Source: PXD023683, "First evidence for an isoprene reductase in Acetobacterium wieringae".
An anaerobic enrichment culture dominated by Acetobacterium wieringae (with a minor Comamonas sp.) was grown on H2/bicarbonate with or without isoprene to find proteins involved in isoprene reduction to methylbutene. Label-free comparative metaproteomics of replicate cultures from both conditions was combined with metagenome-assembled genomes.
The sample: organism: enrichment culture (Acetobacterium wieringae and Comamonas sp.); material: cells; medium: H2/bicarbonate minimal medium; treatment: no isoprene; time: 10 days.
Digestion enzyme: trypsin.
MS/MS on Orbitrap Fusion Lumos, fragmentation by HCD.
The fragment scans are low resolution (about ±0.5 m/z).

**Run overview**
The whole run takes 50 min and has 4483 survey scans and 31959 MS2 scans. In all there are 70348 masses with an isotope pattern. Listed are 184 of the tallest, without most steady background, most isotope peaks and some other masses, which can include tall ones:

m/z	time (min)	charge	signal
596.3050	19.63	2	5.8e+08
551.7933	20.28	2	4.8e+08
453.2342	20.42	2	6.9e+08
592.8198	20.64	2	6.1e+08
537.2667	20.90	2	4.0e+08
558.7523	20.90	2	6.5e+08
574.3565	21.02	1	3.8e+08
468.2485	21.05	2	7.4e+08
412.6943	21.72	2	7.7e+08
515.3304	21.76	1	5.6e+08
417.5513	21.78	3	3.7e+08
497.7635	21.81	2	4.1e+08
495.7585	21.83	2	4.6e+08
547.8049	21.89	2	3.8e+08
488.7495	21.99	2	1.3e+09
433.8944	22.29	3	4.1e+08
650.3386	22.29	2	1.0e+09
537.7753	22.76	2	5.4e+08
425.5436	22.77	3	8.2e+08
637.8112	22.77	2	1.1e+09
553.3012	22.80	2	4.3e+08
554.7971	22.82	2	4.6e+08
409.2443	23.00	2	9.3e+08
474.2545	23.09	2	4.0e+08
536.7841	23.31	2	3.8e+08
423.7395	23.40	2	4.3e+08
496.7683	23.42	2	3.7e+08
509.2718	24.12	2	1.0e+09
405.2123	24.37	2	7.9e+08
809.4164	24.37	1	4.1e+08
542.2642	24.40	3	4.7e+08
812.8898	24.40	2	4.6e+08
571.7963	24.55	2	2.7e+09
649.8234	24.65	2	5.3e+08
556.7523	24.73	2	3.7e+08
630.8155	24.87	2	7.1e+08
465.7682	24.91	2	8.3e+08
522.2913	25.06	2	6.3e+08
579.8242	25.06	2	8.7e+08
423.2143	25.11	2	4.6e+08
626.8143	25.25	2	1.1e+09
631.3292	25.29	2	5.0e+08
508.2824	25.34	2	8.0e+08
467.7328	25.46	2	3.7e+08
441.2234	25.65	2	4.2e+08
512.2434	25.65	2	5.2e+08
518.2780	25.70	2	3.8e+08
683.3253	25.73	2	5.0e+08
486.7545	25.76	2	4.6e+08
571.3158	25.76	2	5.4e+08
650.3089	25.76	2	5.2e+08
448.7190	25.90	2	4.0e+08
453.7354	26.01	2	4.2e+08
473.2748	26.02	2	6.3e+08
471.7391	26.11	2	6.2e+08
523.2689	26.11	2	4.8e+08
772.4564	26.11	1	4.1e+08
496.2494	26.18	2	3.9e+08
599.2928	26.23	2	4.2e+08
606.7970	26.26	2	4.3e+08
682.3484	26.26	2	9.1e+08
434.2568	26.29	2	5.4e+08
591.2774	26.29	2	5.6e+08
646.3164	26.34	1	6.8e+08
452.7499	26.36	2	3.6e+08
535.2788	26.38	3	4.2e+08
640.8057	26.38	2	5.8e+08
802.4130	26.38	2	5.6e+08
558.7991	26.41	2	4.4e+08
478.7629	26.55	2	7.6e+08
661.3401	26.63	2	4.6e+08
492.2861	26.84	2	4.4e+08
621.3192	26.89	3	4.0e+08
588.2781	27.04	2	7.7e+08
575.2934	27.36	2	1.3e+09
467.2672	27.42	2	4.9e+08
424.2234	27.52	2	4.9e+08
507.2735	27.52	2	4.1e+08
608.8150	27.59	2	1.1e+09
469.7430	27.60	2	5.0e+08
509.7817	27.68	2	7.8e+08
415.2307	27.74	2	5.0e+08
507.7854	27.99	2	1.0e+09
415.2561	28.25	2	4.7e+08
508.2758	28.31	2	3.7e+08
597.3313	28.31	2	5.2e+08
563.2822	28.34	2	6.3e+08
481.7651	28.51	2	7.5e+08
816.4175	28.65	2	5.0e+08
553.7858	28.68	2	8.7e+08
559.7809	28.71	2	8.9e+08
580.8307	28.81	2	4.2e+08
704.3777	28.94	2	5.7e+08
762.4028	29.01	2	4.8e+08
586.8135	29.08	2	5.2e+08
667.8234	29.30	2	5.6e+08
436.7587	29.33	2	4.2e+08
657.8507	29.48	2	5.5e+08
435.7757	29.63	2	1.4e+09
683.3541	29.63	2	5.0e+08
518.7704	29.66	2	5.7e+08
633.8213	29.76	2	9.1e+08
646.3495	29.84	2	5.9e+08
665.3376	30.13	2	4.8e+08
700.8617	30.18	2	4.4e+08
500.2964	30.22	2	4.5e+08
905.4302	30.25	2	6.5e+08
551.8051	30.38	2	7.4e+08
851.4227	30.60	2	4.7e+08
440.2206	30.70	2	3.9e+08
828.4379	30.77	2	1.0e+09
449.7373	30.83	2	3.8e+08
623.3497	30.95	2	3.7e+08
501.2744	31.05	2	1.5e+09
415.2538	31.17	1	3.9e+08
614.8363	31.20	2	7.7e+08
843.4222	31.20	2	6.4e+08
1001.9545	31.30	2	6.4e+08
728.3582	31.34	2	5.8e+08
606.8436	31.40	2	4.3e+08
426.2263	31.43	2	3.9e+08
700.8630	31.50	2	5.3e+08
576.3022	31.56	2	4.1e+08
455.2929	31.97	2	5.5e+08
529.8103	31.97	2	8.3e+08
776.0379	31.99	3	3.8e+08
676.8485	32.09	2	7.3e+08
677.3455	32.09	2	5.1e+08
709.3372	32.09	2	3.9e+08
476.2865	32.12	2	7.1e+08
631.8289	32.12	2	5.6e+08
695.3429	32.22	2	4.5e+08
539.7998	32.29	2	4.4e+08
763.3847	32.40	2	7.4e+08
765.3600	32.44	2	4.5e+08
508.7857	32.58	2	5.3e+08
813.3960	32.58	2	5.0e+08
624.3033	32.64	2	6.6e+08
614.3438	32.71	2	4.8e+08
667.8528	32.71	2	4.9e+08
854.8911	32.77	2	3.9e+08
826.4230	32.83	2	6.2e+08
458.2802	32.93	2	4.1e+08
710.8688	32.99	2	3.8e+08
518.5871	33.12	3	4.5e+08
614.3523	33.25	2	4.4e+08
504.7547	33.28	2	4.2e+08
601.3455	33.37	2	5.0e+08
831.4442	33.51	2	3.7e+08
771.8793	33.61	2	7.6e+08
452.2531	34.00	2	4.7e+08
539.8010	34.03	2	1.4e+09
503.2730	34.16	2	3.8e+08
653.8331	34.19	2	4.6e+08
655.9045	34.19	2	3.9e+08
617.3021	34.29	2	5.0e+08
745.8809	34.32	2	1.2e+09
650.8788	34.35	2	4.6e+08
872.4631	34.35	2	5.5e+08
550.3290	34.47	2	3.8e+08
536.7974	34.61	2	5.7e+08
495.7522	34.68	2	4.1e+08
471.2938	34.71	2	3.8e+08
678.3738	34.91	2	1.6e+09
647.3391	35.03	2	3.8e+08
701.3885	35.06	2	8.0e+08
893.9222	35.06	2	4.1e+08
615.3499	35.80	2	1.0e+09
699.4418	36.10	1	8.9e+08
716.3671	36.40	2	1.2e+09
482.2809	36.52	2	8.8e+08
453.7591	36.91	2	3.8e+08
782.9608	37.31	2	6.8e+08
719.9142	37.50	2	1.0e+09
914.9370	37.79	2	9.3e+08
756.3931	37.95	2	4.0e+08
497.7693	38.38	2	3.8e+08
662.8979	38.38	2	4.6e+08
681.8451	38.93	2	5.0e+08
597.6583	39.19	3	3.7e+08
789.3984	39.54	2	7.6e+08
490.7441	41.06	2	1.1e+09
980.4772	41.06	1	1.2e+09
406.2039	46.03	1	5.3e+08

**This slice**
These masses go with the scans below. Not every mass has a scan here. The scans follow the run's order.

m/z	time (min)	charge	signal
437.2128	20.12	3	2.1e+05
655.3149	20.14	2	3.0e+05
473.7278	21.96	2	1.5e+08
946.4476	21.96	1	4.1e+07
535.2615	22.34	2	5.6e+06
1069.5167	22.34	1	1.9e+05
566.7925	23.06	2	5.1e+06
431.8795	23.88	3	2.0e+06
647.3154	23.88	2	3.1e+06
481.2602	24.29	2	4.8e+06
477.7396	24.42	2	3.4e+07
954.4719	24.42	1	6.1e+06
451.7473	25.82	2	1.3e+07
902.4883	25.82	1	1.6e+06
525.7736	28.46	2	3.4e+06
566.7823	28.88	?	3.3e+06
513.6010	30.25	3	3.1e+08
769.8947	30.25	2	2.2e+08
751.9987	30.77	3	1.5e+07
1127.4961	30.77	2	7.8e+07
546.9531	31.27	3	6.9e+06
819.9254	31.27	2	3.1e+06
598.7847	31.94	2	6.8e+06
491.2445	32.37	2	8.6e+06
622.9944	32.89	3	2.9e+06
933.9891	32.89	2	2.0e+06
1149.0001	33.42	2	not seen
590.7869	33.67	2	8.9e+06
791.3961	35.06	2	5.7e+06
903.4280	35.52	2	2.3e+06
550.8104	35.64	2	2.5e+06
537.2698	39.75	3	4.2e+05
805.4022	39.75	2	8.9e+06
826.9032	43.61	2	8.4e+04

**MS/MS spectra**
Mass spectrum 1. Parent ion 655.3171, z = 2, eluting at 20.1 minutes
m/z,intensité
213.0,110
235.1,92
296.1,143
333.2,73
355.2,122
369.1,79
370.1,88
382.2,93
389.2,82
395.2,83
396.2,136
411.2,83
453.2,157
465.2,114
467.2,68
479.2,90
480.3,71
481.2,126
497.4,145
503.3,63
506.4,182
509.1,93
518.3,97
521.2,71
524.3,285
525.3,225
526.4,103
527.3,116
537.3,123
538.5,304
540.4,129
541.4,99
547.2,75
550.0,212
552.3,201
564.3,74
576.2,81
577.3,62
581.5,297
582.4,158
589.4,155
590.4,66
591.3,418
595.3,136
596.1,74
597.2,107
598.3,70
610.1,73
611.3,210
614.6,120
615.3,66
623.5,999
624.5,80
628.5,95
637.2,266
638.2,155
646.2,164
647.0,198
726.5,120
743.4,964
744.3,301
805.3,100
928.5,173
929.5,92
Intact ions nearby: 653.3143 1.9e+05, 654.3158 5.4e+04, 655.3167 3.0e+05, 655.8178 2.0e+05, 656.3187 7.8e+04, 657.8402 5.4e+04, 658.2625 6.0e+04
Ion assignments: y3 (389.2); y4 (518.3); y6 (743.4); y8 (928.5); y9++ (538.5); b2 (235.1); b3 (382.2); a4 (411.2); y6 13C (744.3); y8 13C (929.5)
Leading candidate: FSM(ox)GKPQENQK
Certainty: very likely
Alternatives: none

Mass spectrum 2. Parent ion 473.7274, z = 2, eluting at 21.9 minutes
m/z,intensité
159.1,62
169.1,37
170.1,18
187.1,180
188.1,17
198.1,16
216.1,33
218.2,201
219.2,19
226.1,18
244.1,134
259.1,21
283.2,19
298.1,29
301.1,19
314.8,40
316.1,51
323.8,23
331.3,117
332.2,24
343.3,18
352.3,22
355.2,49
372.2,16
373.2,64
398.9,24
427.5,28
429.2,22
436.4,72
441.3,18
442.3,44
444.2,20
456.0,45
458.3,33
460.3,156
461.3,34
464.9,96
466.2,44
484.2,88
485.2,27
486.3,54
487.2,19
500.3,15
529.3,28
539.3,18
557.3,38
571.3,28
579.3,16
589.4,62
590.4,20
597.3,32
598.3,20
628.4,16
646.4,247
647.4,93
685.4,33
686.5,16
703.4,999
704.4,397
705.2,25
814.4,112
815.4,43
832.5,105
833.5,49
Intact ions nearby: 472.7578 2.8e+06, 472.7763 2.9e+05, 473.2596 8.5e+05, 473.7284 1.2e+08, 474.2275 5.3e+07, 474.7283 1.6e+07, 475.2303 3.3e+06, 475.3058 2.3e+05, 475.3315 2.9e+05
Ion assignments: y2 (218.2); y3 (331.3); y4 (460.3); y5 (589.4); y6 (646.4); y6++ (323.8); y7 (703.4); y7++ (352.3); y8 (832.5); b3 (244.1); y4-H2O (442.3); y5-H2O (571.3); y7-H2O (685.4); y8-H2O (814.4); a3 (216.1); precursor-H2O++ (464.9); y4 13C (461.3); y5 13C (590.4); y6 13C (647.4); y7 13C (704.4); y8 13C (833.5)
Leading candidate: GGEGGEELAK
Certainty: near certain
Alternatives: none

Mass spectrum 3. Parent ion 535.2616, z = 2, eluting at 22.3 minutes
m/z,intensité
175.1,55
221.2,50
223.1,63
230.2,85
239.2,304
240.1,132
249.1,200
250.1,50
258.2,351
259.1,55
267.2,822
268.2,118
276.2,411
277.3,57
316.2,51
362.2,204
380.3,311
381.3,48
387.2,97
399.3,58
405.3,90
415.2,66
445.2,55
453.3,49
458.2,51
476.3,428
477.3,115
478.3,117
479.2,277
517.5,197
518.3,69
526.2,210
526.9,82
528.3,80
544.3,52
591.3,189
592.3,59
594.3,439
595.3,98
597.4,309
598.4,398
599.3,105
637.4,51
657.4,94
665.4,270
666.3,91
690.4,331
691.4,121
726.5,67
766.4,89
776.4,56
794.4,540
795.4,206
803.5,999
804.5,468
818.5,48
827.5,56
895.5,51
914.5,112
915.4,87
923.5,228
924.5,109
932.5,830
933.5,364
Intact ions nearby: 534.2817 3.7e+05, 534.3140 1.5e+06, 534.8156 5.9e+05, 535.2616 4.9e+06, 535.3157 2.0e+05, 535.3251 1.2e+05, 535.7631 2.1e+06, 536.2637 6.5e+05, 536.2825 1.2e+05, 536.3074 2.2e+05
Ion assignments: y2 (276.2); y3 (405.3); y4 (476.3); y5 (591.3); y6 (690.4); y7 (803.5); y8 (932.5); b2 (267.2); b3 (380.3); b4 (479.2); b5 (594.3); b6 (665.4); b7 (794.4); b8 (923.5); y2-H2O (258.2); y3-H2O (387.2); y8-H2O (914.5); b2-H2O (249.1); b3-H2O (362.2); b7-H2O (776.4); a2 (239.2); a6 (637.4); a7 (766.4); a8 (895.5); precursor-H2O++ (526.2); b3 13C (381.3); y4 13C (477.3); y5 13C (592.3); b5 13C (595.3); b6 13C (666.3); y6 13C (691.4); b7 13C (795.4); y7 13C (804.5); b8 13C (924.5); y8 13C (933.5)
Leading candidate: HEIVDAEEK
Certainty: near certain
Alternatives: none

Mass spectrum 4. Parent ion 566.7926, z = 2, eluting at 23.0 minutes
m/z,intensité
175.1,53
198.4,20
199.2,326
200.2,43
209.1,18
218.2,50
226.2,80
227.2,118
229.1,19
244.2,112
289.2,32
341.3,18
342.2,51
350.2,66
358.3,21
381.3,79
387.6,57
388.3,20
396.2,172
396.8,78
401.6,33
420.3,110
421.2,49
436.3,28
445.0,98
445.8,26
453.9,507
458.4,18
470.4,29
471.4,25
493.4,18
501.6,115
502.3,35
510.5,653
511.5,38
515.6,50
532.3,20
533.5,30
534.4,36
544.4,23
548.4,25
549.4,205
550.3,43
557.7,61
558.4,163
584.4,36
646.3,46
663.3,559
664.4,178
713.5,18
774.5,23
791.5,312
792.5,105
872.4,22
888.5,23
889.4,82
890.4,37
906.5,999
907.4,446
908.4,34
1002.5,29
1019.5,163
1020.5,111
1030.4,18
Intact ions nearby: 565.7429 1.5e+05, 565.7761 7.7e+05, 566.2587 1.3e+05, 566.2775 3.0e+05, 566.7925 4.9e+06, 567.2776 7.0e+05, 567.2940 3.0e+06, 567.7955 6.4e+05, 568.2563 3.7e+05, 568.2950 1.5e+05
Ion assignments: y1 (175.1); y2 (289.2); y3 (420.3); y4 (549.4); y5 (663.3); y6 (791.5); y6++ (396.2); y7 (906.5); y7++ (453.9); y8 (1019.5); y8++ (510.5); b2 (227.2); b3 (342.2); b4 (470.4); b5 (584.4); b6 (713.5); y4-NH3 (532.3); y5-NH3 (646.3); y6-NH3 (774.5); y7-H2O (888.5); y7-NH3 (889.4); y7-H2O++ (445.0); y8-NH3 (1002.5); y8-H2O++ (501.6); a2 (199.2); y4 13C (550.3); y5 13C (664.4); y6 13C (792.5); y7-NH3 13C (890.4); y7 13C (907.4); y8 13C (1020.5)
Leading candidate: ILDKNEMNR
Certainty: near certain
Alternatives: none

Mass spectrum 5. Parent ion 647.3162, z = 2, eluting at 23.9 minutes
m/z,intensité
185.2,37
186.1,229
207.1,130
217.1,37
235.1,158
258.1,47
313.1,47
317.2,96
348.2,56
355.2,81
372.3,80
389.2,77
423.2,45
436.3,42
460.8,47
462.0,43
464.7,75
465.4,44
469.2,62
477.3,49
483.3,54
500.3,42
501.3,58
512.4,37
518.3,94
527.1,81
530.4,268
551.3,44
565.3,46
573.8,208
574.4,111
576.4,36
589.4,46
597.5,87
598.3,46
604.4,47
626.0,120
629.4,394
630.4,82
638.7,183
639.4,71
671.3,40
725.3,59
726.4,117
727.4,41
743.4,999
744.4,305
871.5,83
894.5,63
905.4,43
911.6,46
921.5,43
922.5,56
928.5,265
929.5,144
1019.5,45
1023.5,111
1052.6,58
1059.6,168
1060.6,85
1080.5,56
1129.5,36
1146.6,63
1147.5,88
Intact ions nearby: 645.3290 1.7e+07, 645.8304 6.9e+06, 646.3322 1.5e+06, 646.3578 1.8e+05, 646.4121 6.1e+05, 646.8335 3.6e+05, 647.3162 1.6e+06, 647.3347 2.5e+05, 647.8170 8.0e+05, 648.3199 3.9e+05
Against scan 1, the neutral mass is about 16.00 Da lighter. Recurring here: that scan's b2, y3, y4, y6 and y8. Moved by the same mass, divided by the ion's charge: scan 1's y9++ to 530.4.
Ion assignments: y3 (389.2); y4 (518.3); y6 (743.4); y7 (871.5); y7++ (436.3); y8 (928.5); y9 (1059.6); y9++ (530.4); y10 (1146.6); y10++ (573.8); b2 (235.1); b4 (423.2); b5 (551.3); b8 (905.4); b9 (1019.5); b10 (1147.5); y4-H2O (500.3); y5-NH3 (629.4); y6-H2O (725.3); y6-NH3 (726.4); y8-NH3 (911.6); b2-H2O (217.1); b3-H2O (348.2); a2 (207.1); y3-NH3 or y6++ (372.3); precursor-H2O++ (638.7); y6-NH3 13C (727.4); y6 13C (744.4); y8 13C (929.5); y9 13C (1060.6)
Leading candidate: FSMGKPQENQK
Certainty: near certain
Alternatives: none

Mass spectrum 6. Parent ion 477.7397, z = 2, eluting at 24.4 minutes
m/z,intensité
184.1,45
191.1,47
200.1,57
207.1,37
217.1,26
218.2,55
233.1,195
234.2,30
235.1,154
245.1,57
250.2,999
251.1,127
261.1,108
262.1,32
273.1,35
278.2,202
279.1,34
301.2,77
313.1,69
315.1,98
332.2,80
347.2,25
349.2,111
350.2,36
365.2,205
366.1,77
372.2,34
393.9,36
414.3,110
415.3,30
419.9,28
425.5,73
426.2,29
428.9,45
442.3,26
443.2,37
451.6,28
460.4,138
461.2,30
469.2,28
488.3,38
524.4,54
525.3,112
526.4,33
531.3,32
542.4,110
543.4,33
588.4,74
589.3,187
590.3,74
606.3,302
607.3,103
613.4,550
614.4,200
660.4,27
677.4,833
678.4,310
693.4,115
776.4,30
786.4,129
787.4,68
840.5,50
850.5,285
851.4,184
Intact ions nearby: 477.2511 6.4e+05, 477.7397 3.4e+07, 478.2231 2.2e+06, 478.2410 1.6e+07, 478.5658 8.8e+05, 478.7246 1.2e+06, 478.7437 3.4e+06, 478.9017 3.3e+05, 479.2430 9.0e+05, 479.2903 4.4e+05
Ion assignments: y2 (218.2); y3 (365.2); y5 (606.3); y6 (677.4); y7 (840.5); b2 (278.2); b3 (349.2); y2-H2O (200.1); y3-H2O (347.2); y5-H2O (588.4); y5-NH3 (589.3); y6-NH3 (660.4); b2-NH3 (261.1); b3-NH3 (332.2); a2 (250.2); b3 13C (350.2); y5 13C (607.3); y6 13C (678.4)
Leading candidate: NYAQIM(ox)AK
Certainty: near certain
Alternatives: none

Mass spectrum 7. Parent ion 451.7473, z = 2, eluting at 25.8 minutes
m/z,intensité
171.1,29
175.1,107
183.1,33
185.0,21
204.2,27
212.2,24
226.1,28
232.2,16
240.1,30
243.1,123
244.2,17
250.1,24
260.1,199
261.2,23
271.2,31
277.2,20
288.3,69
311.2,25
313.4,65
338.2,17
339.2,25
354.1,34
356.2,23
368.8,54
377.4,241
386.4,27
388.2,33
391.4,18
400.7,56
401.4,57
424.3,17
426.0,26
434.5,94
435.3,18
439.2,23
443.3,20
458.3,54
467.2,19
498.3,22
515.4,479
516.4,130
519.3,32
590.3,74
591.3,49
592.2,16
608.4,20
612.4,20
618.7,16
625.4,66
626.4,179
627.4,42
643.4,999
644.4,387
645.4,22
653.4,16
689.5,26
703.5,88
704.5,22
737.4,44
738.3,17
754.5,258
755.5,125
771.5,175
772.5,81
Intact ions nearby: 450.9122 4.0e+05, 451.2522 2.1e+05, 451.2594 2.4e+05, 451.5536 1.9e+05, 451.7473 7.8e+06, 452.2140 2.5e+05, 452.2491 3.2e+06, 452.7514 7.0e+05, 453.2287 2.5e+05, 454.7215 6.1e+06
Ion assignments: y1 (175.1); y2 (288.3); y3 (401.4); y4 (458.3); y5 (515.4); y6 (643.4); y7 (771.5); b2 (260.1); b3 (388.2); y2-NH3 (271.2); y5-NH3 (498.3); y6-H2O (625.4); y6-NH3 (626.4); y7-NH3 (754.5); b2-NH3 (243.1); y5 13C (516.4); y6-NH3 13C (627.4); y6 13C (644.4); y7-NH3 13C (755.5); y7 13C (772.5)
Leading candidate: MQQGGIIR
Certainty: near certain
Alternatives: none

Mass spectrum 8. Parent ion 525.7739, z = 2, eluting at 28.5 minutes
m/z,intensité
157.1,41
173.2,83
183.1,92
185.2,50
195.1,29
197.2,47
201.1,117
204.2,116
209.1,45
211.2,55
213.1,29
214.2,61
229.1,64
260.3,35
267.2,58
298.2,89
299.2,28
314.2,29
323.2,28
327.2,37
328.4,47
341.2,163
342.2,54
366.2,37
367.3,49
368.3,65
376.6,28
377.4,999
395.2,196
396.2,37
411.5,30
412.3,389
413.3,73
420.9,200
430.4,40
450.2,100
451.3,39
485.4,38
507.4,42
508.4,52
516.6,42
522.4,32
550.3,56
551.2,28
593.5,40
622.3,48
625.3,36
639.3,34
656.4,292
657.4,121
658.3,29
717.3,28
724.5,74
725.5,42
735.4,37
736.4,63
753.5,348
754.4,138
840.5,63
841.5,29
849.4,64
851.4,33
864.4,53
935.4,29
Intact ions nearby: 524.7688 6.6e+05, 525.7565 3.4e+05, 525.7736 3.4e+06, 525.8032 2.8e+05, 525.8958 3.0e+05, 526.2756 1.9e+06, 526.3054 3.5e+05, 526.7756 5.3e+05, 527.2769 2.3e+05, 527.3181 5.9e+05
Ion assignments: y2 (204.2); y3 (341.2); y4 (412.3); y6 (656.4); y7 (753.5); y7++ (377.4); y8 (840.5); y8++ (420.9); b2 (211.2); b3 (298.2); b4 (395.2); y3-H2O (323.2); y5-H2O (507.4); y7-NH3 (736.4); b6-NH3 (622.3); a2 (183.1); a4 (367.3); b4 13C (396.2); y4 13C (413.3); y6 13C (657.4); y7 13C (754.4); y8 13C (841.5)
Leading candidate: (pyro)-QVSPMIAHGK
Certainty: near certain
Alternatives: none

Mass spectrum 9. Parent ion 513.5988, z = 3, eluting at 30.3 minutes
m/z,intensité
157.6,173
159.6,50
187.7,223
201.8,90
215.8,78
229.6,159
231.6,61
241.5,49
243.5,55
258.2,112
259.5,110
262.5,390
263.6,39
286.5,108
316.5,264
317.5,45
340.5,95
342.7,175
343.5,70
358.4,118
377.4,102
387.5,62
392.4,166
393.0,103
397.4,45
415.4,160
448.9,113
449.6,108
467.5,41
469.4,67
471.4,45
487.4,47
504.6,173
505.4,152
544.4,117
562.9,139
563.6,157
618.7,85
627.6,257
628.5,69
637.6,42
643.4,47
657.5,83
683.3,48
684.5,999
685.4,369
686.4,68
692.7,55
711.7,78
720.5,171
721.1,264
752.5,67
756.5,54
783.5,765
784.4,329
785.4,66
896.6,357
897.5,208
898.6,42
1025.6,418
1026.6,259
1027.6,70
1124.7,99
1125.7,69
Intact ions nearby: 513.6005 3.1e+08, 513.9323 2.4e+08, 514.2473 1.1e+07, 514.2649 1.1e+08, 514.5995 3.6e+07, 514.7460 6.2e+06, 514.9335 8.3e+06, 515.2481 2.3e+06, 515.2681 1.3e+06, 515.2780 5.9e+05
Ion assignments: y3 (377.4); y6 (684.5); y7 (783.5); y7++ (392.4); y8 (896.6); y8++ (448.9); y10 (1124.7); y10++ (562.9); y11++ (627.6); y13++ (720.5); b4 (415.4); b6 (643.4); b7 (756.5); y11-H2O++ (618.7); a3 (258.2); y9+++ or y6++ (342.7); b10-H2O++ or y9-H2O++ (504.6); y9 or b10 (1025.6); y6 13C (685.4); y7 13C (784.4); y8 13C (897.5); y10 13C (1125.7)
Leading candidate: VGEEVEIVGIHDSR
Certainty: near certain
Alternatives: none

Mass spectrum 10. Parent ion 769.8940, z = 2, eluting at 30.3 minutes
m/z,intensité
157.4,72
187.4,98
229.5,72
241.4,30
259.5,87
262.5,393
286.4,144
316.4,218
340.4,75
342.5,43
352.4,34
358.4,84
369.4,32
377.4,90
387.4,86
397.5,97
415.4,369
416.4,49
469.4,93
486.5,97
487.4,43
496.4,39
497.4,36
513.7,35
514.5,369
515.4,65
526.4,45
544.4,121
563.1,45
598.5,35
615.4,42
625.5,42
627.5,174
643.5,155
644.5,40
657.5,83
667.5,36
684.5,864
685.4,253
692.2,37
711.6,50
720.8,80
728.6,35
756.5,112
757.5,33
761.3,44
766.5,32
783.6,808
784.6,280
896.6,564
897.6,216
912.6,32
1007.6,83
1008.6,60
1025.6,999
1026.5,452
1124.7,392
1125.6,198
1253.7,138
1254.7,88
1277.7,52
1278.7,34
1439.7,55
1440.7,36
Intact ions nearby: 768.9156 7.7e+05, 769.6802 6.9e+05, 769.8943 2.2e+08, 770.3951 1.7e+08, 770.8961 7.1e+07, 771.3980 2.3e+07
Same neutral mass as scan 9, in a different charge state and at about the same time. Shared peaks include scan 9's b7, y3, y6, y7, y8, y10, y10++ and y13++.
Ion assignments: y2 (262.5); y3 (377.4); y5 (627.5); y6 (684.5); y7 (783.6); y8 (896.6); y9 (1025.6); y10 (1124.7); y10++ (563.1); y11 (1253.7); y12++ (692.2); y13 (1439.7); y13++ (720.8); b3 (286.4); b4 (415.4); b6 (643.5); b7 (756.5); b9 (912.6); b12 (1277.7); y6-NH3 (667.5); y7-NH3 (766.5); y13-H2O++ (711.6); b4-H2O (397.5); b6-H2O (625.5); a4 (387.4); a5 (486.5); a6 (615.4); a7 (728.6); y4 or b5 (514.5); b10-H2O or y9-H2O (1007.6); precursor-H2O++ (761.3); b4 13C (416.4); b6 13C (644.5); y6 13C (685.4); b7 13C (757.5); y7 13C (784.6); y8 13C (897.6); y9 13C (1026.5); y10 13C (1125.6); y11 13C (1254.7); b12 13C (1278.7); y13 13C (1440.7)
Leading candidate: VGEEVEIVGIHDSR
Certainty: near certain
Alternatives: none

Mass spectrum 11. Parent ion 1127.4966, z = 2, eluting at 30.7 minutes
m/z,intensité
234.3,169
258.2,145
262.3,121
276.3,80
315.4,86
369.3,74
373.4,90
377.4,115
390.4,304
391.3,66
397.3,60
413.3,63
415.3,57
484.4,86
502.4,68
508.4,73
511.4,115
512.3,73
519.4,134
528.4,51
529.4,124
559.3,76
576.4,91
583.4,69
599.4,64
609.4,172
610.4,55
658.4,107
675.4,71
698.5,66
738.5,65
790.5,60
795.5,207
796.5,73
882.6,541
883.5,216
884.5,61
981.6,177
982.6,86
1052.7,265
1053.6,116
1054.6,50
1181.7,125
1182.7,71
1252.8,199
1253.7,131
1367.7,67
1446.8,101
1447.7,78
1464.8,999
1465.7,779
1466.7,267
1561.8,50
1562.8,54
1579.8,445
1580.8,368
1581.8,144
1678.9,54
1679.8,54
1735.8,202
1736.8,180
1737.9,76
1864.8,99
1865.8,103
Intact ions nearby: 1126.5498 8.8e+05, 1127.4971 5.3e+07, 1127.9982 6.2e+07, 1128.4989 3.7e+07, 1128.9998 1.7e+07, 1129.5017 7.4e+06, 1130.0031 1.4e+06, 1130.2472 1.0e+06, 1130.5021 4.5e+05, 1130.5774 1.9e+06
Ion assignments: y2 (276.3); y3 (377.4); y4 (508.4); y5 (609.4); y6 (738.5); y7 (795.5); y8 (882.6); y9 (981.6); y10 (1052.7); y11 (1181.7); y12 (1252.8); y13 (1367.7); y14 (1464.8); y15 (1579.8); y16 (1678.9); y17 (1735.8); y18 (1864.8); b2 (262.3); b3 (390.4); b4 (519.4); b5 (576.4); b6 (675.4); b7 (790.5); y2-H2O (258.2); y14-H2O (1446.8); y15-H2O (1561.8); y15-NH3 (1562.8); b3-NH3 (373.4); b4-NH3 (502.4); b5-NH3 (559.3); b6-NH3 (658.4); a2 (234.3); b3 13C (391.3); y5 13C (610.4); y7 13C (796.5); y8 13C (883.5); y9 13C (982.6); y10 13C (1053.6); y11 13C (1182.7); y12 13C (1253.7); y14 13C (1465.7); y15 13C (1580.8); y16 13C (1679.8); y17 13C (1736.8); y18 13C (1865.8)
Leading candidate: NFQEGVDPDAEAVSGETMTEK
Certainty: near certain
Alternatives: none

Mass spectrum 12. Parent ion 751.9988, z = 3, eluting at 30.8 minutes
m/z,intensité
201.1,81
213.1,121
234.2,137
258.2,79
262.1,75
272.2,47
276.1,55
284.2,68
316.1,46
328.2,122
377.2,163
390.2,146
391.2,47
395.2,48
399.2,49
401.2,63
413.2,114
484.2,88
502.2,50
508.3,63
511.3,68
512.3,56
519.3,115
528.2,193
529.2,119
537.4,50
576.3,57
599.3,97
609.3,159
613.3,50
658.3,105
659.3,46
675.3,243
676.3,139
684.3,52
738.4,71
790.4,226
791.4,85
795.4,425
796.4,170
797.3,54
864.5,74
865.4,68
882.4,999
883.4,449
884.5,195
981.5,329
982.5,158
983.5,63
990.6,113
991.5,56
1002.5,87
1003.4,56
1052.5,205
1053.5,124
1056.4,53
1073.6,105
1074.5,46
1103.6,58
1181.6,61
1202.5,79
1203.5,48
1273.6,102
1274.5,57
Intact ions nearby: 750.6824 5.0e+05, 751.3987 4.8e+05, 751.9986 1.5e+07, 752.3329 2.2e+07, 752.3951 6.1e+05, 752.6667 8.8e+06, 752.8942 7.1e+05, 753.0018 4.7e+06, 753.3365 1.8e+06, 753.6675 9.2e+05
Same neutral mass as scan 11, at another charge and at about the same time. The peaks in common include that scan's y4, y5, y6, y7, y8, y9, y10 and y11.
Ion assignments: y2 (276.1); y3 (377.2); y4 (508.3); y5 (609.3); y6 (738.4); y7 (795.4); y8 (882.4); y9 (981.5); y10 (1052.5); y11 (1181.6); y13++ (684.3); b2 (262.1); b3 (390.2); b4 (519.3); b5 (576.3); b6 (675.3); b9 (1002.5); b10 (1073.6); b10++ (537.4); b11 (1202.5); b12 (1273.6); y2-H2O (258.2); y8-H2O (864.5); b4-NH3 (502.2); b6-NH3 (658.3); b10-NH3 (1056.4); b10-H2O++ (528.2); a2 (234.2); b7 or y15++ (790.4); b3 13C (391.2); b6-NH3 13C (659.3); b6 13C (676.3); y7 13C (796.4); y8 13C (883.4); y9 13C (982.5); b9 13C (1003.4); y10 13C (1053.5); b10 13C (1074.5); b11 13C (1203.5); b12 13C (1274.5)
Leading candidate: NFQEGVDPDAEAVSGETMTEK
Certainty: near certain
Alternatives: none

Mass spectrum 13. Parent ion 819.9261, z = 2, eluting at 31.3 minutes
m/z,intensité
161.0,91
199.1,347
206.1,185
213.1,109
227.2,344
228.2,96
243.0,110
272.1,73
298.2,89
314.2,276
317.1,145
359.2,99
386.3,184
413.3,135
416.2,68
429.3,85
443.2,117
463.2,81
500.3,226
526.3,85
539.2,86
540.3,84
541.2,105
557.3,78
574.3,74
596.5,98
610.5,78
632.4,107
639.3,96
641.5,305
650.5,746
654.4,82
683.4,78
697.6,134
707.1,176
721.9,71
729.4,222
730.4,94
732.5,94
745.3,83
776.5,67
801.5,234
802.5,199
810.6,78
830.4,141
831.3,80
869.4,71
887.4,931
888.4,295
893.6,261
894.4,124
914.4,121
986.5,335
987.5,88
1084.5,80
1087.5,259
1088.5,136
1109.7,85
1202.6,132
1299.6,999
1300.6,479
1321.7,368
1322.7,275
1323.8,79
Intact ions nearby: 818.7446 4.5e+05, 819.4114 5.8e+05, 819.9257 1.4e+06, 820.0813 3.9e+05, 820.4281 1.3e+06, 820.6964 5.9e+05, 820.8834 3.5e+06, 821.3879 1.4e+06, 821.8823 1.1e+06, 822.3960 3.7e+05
Ion assignments: y3 (413.3); y4 (500.3); y7 (729.4); y8 (830.4); y9 (887.4); y10 (986.5); y11 (1087.5); y12 (1202.6); y13 (1299.6); y13++ (650.5); y14++ (707.1); b2 (227.2); y6-H2O (654.4); y9-H2O (869.4); y13-H2O++ (641.5); a2 (199.1); y7 13C (730.4); y8 13C (831.3); y9 13C (888.4); y10 13C (987.5); y11 13C (1088.5); y13 13C (1300.6)
Leading candidate: LLLPDTVGTGGDSHTR
Certainty: near certain
Alternatives: none

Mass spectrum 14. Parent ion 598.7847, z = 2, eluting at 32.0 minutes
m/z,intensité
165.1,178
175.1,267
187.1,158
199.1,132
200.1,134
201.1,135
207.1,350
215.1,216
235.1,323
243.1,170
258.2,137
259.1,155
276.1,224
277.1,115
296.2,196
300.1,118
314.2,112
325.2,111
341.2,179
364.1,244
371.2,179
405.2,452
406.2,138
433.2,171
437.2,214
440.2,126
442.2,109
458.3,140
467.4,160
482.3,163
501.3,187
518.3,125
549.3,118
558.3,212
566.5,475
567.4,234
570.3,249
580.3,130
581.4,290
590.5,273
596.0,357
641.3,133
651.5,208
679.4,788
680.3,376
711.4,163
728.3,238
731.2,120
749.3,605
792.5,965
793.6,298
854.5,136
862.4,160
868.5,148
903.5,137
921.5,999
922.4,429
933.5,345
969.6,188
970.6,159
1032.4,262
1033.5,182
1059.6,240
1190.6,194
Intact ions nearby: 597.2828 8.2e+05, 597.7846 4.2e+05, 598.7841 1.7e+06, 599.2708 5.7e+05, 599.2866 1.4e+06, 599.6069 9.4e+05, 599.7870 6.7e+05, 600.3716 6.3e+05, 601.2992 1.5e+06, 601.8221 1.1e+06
Ion assignments: y1 (175.1); y3 (437.2); y4 (566.5); y5 (679.4); y6 (792.5); y7 (921.5); b2 (276.1); b3 (405.2); b4 (518.3); y4-NH3 (549.3); y7-H2O (903.5); b2-H2O (258.2); b2-NH3 (259.1); b4-NH3 (501.3); b3 13C (406.2); y4 13C (567.4); y5 13C (680.3); y6 13C (793.6); y7 13C (922.4)
Leading candidate: M(ox)QEIIEFDR
Certainty: near certain
Alternatives: none

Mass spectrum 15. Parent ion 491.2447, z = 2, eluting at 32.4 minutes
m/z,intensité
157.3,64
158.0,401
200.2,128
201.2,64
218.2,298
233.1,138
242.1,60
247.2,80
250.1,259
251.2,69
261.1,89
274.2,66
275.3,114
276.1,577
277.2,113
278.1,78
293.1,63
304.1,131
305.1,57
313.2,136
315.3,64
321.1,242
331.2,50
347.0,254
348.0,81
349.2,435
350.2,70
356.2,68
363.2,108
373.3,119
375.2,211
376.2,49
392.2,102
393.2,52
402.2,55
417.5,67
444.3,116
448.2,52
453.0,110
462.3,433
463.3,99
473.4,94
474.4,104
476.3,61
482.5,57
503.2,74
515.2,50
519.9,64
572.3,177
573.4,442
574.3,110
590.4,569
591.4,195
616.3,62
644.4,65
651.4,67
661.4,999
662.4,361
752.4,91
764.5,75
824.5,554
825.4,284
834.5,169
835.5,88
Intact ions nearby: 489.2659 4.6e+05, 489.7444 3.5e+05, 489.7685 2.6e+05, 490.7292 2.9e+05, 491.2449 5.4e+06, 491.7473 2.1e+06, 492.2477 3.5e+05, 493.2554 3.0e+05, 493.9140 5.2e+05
Ion assignments: y2 (218.2); y3 (349.2); y4 (462.3); y5 (590.4); y6 (661.4); y7 (824.5); b1 (158.0); b2 (321.1); b3 (392.2); b6 (764.5); y2-H2O (200.2); y5-H2O (572.3); y5-NH3 (573.4); y6-NH3 (644.4); b2-NH3 (304.1); b3-NH3 (375.2); b4-NH3 (503.2); b5-NH3 (616.3); a2 (293.1); y3 13C (350.2); b3-NH3 13C (376.2); y4 13C (463.3); y5-NH3 13C (574.3); y5 13C (591.4); y6 13C (662.4); y7 13C (825.4)
Leading candidate: (carb)-NYAQIMAK
Certainty: likely
Alternatives: none

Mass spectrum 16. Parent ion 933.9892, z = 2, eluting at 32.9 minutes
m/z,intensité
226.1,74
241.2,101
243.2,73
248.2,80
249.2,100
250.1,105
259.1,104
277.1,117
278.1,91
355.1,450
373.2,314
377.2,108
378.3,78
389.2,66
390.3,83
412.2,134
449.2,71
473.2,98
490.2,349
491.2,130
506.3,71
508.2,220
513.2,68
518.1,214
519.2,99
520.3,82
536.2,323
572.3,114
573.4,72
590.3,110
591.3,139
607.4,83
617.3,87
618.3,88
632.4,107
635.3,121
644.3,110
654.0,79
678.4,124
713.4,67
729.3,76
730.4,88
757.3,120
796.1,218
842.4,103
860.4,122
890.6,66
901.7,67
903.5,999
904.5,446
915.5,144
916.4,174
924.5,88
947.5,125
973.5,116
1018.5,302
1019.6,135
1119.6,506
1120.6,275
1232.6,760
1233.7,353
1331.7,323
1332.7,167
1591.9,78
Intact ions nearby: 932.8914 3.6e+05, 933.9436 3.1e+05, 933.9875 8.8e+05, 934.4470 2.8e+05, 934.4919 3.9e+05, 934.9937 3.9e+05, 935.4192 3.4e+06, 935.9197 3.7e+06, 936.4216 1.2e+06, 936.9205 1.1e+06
Ion assignments: y2 (248.2); y3 (377.2); y6 (632.4); y8 (860.4); y9 (947.5); y10 (1018.5); y15++ (796.1); b2 (277.1); b3 (390.3); b11++ (618.3); b12++ (654.0); y7-H2O (729.3); y8-H2O (842.4); b2-H2O (259.1); b8-NH3 (903.5); a2 (249.2); a15 (1591.9); y7-NH3 or y14-H2O++ (730.4); b8-NH3 13C (904.5); y10 13C (1019.6)
Leading candidate: YIIESDKASLDALAETK
Certainty: near certain
Alternatives: none

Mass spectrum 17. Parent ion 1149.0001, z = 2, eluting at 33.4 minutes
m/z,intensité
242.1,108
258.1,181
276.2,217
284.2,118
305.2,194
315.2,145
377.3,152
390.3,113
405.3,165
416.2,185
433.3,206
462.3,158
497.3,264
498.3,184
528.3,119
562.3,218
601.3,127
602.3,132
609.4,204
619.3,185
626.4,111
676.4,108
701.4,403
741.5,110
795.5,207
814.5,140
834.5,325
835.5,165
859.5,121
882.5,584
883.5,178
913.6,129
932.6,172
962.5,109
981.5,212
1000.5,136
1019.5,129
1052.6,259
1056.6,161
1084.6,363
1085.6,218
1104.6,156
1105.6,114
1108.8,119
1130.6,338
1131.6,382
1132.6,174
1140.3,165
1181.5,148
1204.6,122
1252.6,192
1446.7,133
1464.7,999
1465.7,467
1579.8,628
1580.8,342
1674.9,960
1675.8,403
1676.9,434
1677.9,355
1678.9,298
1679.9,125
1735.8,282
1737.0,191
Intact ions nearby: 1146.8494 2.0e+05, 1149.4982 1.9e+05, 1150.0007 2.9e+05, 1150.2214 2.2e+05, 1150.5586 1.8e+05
Against scan 11, this peptide measures about 43.01 Da heavier. The peaks in common include that scan's y8, y9, y10, y11, y12, y14, y15 and y17. Shifted by that mass: scan 11's b2 to 305.2, b3 to 433.3, b4 to 562.3, b5 to 619.3.
Ion assignments: y2 (276.2); y3 (377.3); y5 (609.4); y7 (795.5); y8 (882.5); y9 (981.5); y10 (1052.6); y11 (1181.5); y12 (1252.6); y14 (1464.7); y15 (1579.8); y17 (1735.8); b2 (305.2); b3 (433.3); b4 (562.3); b5 (619.3); y2-H2O (258.1); y14-H2O (1446.7); y17-H2O++ (859.5); b3-NH3 (416.2); b5-H2O (601.3); b5-NH3 (602.3); b6-NH3 (701.4); b8-NH3 (913.6); a3 (405.3); precursor-H2O++ (1140.3); y8 13C (883.5); y14 13C (1465.7); y15 13C (1580.8); y17 13C (1737.0)
Leading candidate: (carb)-NFQEGVDPDAEAVSGETMTEK
Certainty: toss-up
Alternatives: none

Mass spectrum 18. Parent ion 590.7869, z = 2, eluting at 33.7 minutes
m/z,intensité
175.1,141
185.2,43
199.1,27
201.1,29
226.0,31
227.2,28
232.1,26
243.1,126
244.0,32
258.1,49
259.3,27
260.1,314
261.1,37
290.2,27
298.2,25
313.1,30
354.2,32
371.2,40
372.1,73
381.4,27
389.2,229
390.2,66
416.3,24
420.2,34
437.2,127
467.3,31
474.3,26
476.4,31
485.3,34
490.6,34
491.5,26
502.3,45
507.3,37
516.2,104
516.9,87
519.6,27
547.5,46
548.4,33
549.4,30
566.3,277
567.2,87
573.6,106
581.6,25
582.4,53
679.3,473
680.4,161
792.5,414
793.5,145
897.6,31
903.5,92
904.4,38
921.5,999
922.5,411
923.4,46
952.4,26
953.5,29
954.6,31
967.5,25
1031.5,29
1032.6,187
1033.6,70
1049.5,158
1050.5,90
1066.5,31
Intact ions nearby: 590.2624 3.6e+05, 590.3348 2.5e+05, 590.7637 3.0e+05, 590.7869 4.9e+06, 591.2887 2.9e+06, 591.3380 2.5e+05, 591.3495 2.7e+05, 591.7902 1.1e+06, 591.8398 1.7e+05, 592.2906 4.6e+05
Relative to scan 14, this peptide measures about 16.00 Da lighter. Shared peaks include scan 14's y1, y3, y4, y5, y6 and y7. Shifted by that mass: scan 14's b2 to 260.1, b3 to 389.2, b4 to 502.3.
Ion assignments: y1 (175.1); y2 (290.2); y3 (437.2); y4 (566.3); y5 (679.3); y6 (792.5); y7 (921.5); y8 (1049.5); b2 (260.1); b3 (389.2); b4 (502.3); y3-NH3 (420.2); y7-H2O (903.5); y8-H2O (1031.5); y8-NH3 (1032.6); y8-H2O++ (516.2); b2-NH3 (243.1); b3-H2O (371.2); b3-NH3 (372.1); b4-NH3 (485.3); a2 (232.1); a4 (474.3); b3 13C (390.2); y4 13C (567.2); y5 13C (680.4); y6 13C (793.5); y7 13C (922.5); y8-NH3 13C (1033.6); y8 13C (1050.5)
Leading candidate: MQEIIEFDR
Certainty: near certain
Alternatives: none

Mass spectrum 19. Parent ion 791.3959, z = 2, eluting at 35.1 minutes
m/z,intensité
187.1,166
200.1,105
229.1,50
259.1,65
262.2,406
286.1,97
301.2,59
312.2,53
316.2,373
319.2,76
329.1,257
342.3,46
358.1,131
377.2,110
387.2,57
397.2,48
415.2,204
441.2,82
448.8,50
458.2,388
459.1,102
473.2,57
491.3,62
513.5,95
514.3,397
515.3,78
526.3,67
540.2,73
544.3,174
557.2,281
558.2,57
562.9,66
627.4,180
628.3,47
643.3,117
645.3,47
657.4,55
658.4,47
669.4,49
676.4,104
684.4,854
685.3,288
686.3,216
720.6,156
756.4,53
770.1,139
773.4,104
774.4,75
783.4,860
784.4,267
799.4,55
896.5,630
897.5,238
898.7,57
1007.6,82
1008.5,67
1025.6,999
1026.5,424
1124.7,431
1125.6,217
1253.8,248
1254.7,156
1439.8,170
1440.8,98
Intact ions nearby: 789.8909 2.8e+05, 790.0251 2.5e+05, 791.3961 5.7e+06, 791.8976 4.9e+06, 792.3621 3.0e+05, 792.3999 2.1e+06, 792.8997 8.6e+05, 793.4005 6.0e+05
Relative to scan 9, the neutral mass is about 43.00 Da heavier. The peaks in common include scan 9's y3, y6, y7, y8, y8++, y10, y10++ and y13++. Moved by the same mass: scan 9's b4 to 458.2, b6 to 686.3, b7 to 799.4.
Ion assignments: y2 (262.2); y3 (377.2); y4 (514.3); y5 (627.4); y6 (684.4); y7 (783.4); y8 (896.5); y8++ (448.8); y9 (1025.6); y9++ (513.5); y10 (1124.7); y10++ (562.9); y11 (1253.8); y13 (1439.8); y13++ (720.6); b2 (200.1); b3 (329.1); b4 (458.2); b5 (557.2); b6 (686.3); b7 (799.4); y9-H2O (1007.6); b3-NH3 (312.2); b4-NH3 (441.2); b5-NH3 (540.2); a3 (301.2); b4 13C (459.1); y4 13C (515.3); b5 13C (558.2); y5 13C (628.3); y6 13C (685.3); y7 13C (784.4); y8 13C (897.5); y9 13C (1026.5); y10 13C (1125.6); y11 13C (1254.7); y13 13C (1440.8)
Leading candidate: (carb)-VGEEVEIVGIHDSR
Certainty: very likely
Alternatives: none

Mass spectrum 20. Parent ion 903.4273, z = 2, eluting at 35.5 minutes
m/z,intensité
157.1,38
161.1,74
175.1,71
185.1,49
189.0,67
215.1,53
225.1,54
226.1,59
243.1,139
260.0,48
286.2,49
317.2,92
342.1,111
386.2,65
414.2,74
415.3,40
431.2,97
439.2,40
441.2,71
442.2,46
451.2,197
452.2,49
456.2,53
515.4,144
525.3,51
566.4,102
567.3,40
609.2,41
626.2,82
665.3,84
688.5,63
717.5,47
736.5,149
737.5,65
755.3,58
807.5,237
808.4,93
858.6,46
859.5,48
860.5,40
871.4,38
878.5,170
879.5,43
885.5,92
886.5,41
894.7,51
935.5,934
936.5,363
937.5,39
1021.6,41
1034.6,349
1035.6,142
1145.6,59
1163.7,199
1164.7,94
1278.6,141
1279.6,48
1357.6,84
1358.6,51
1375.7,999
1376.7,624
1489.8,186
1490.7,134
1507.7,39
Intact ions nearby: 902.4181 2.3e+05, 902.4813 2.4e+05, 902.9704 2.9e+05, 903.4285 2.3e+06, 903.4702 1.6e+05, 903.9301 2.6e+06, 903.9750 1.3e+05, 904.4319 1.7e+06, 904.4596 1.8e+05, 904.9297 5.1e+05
Ion assignments: y1 (175.1); y3 (451.2); y4 (566.4); y5 (665.3); y6 (736.5); y7 (807.5); y8 (878.5); y9 (935.5); y10 (1034.6); y11 (1163.7); y12 (1278.6); y13 (1375.7); y13++ (688.5); y14 (1489.8); b2 (189.0); b3 (317.2); b4 (431.2); b8 (871.4); y1-H2O (157.1); y11-H2O (1145.6); b4-NH3 (414.2); b6-NH3 (626.2); b7-NH3 (755.3); a2 (161.1); precursor-H2O++ (894.7); y3 13C (452.2); y4 13C (567.3); y6 13C (737.5); y7 13C (808.4); y8 13C (879.5); y9 13C (936.5); y10 13C (1035.6); y11 13C (1164.7); y12 13C (1279.6); y13 13C (1376.7); y14 13C (1490.7)
Leading candidate: GMQNPDEVGAAAVDYLR
Certainty: near certain
Alternatives: none

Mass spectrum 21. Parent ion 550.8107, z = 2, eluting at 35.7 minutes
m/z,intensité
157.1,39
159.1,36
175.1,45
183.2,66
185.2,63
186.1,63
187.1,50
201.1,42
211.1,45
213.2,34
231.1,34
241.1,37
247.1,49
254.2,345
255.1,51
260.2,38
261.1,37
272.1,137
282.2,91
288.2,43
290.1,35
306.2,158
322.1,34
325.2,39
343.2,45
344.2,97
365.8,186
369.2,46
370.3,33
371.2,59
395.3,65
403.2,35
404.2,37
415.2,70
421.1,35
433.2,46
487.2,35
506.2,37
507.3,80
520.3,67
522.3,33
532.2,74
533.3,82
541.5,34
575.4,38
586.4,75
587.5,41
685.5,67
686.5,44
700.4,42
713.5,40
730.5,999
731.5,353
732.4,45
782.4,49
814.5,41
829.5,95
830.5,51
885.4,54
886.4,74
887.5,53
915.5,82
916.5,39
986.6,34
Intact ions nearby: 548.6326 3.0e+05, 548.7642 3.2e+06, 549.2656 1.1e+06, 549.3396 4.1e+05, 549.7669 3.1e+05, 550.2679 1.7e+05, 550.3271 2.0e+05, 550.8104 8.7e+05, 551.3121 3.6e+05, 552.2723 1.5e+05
Ion assignments: y1 (175.1); y2 (306.2); y3 (421.1); y4 (520.3); y6 (730.5); y6++ (365.8); y7 (829.5); b2 (159.1); b3 (272.1); b4 (371.2); y2-H2O (288.2); y3-H2O (403.2); y3-NH3 (404.2); b3-H2O (254.2); a4 (343.2); y6 13C (731.5); y7 13C (830.5)
Leading candidate: GTIVPIVDMR
Certainty: near certain
Alternatives: none

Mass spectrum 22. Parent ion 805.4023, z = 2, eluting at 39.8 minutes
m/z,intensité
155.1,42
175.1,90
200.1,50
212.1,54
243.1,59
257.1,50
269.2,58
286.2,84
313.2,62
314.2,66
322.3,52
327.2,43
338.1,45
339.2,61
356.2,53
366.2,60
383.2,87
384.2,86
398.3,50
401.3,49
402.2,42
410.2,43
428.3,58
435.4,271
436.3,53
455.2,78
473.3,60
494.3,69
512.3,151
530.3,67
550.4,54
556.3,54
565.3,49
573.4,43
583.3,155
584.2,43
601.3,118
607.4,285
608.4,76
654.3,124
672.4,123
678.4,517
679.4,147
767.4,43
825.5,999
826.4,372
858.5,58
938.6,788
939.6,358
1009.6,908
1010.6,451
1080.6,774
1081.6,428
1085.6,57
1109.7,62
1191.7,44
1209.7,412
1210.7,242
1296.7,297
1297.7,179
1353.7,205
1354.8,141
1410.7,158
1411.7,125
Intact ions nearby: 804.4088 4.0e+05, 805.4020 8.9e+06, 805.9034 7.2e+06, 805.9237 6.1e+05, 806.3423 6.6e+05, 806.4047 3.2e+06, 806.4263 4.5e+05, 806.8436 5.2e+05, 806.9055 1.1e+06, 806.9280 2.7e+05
Ion assignments: y1 (175.1); y2 (322.3); y3 (435.4); y4 (550.4); y5 (607.4); y6 (678.4); y7 (825.5); y8 (938.6); y9 (1009.6); y10 (1080.6); y11 (1209.7); y12 (1296.7); y13 (1353.7); y14 (1410.7); b3 (200.1); b4 (257.1); b5 (314.2); b6 (401.3); b7 (530.3); b8 (601.3); b9 (672.4); y11-H2O (1191.7); b6-H2O (383.2); b7-H2O (512.3); b8-H2O (583.3); b9-H2O (654.3); b10-H2O (767.4); a5 (286.2); a8 (573.4); y3 13C (436.3); b8-H2O 13C (584.2); y5 13C (608.4); y6 13C (679.4); y7 13C (826.4); y8 13C (939.6); y9 13C (1010.6); y10 13C (1081.6); y11 13C (1210.7); y12 13C (1297.7); y13 13C (1354.8); y14 13C (1411.7)
Leading candidate: AGAGGSEAALFAGDLFR
Certainty: near certain
Alternatives: none

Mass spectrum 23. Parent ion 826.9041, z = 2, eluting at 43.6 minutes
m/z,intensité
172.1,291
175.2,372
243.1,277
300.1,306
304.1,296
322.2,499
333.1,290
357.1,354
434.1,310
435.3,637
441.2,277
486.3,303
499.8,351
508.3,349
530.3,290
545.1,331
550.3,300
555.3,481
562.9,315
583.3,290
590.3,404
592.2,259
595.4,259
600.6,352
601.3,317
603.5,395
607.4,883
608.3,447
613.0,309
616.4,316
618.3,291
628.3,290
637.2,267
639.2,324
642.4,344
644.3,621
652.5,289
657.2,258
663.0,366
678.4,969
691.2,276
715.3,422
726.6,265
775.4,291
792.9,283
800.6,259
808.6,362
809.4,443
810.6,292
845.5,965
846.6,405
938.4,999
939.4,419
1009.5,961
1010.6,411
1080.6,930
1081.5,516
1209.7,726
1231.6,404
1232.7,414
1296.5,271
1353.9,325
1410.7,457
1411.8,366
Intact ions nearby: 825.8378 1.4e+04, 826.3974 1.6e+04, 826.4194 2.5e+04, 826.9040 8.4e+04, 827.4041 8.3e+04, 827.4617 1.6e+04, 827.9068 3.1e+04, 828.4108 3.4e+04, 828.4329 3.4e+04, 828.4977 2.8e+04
Compared with scan 22, this peptide measures about 43.00 Da heavier. Recurring here: that scan's y6, y8, y9, y10, y11, y12, y13 and y14. Shifted by that mass: that scan's b3 to 243.1, b4 to 300.1, b5 to 357.1, b8 to 644.3, b9 to 715.3.
Ion assignments: y1 (175.2); y2 (322.2); y3 (435.3); y4 (550.3); y5 (607.4); y6 (678.4); y8 (938.4); y9 (1009.5); y10 (1080.6); y11 (1209.7); y12 (1296.5); y13 (1353.9); y14 (1410.7); b2 (172.1); b3 (243.1); b4 (300.1); b5 (357.1); b8 (644.3); b9 (715.3); b7-H2O (555.3); y5 13C (608.3); y8 13C (939.4); y9 13C (1010.6); y10 13C (1081.5); y14 13C (1411.8)
Leading candidate: (carb)-AGAGGSEAALFAGDLFR
Certainty: very likely
Alternatives: none

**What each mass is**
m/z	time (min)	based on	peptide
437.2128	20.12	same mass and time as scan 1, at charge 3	FSM(ox)GKPQENQK
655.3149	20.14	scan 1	FSM(ox)GKPQENQK
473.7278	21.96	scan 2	GGEGGEELAK
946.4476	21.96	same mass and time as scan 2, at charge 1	GGEGGEELAK
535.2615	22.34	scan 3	HEIVDAEEK
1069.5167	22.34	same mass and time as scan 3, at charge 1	HEIVDAEEK
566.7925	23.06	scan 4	ILDKNEMNR
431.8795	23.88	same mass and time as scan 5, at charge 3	FSMGKPQENQK
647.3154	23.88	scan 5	FSMGKPQENQK
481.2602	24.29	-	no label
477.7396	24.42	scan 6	NYAQIM(ox)AK
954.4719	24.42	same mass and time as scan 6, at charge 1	NYAQIM(ox)AK
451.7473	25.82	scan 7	MQQGGIIR
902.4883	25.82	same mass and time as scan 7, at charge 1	MQQGGIIR
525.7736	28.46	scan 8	(pyro)-QVSPMIAHGK
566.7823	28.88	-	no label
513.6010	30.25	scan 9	VGEEVEIVGIHDSR
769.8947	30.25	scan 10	VGEEVEIVGIHDSR
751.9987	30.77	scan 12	NFQEGVDPDAEAVSGETMTEK
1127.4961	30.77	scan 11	NFQEGVDPDAEAVSGETMTEK
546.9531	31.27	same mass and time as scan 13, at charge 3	LLLPDTVGTGGDSHTR
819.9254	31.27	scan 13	LLLPDTVGTGGDSHTR
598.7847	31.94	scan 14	M(ox)QEIIEFDR
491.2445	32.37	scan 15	(carb)-NYAQIMAK (uncertain)
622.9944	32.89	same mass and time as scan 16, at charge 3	YIIESDKASLDALAETK
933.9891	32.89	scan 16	YIIESDKASLDALAETK
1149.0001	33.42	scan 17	(carb)-NFQEGVDPDAEAVSGETMTEK (uncertain)
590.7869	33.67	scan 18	MQEIIEFDR
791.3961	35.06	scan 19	(carb)-VGEEVEIVGIHDSR
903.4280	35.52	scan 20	GMQNPDEVGAAAVDYLR
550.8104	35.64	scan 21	GTIVPIVDMR
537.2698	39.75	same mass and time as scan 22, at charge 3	AGAGGSEAALFAGDLFR
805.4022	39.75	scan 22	AGAGGSEAALFAGDLFR
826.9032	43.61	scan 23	(carb)-AGAGGSEAALFAGDLFR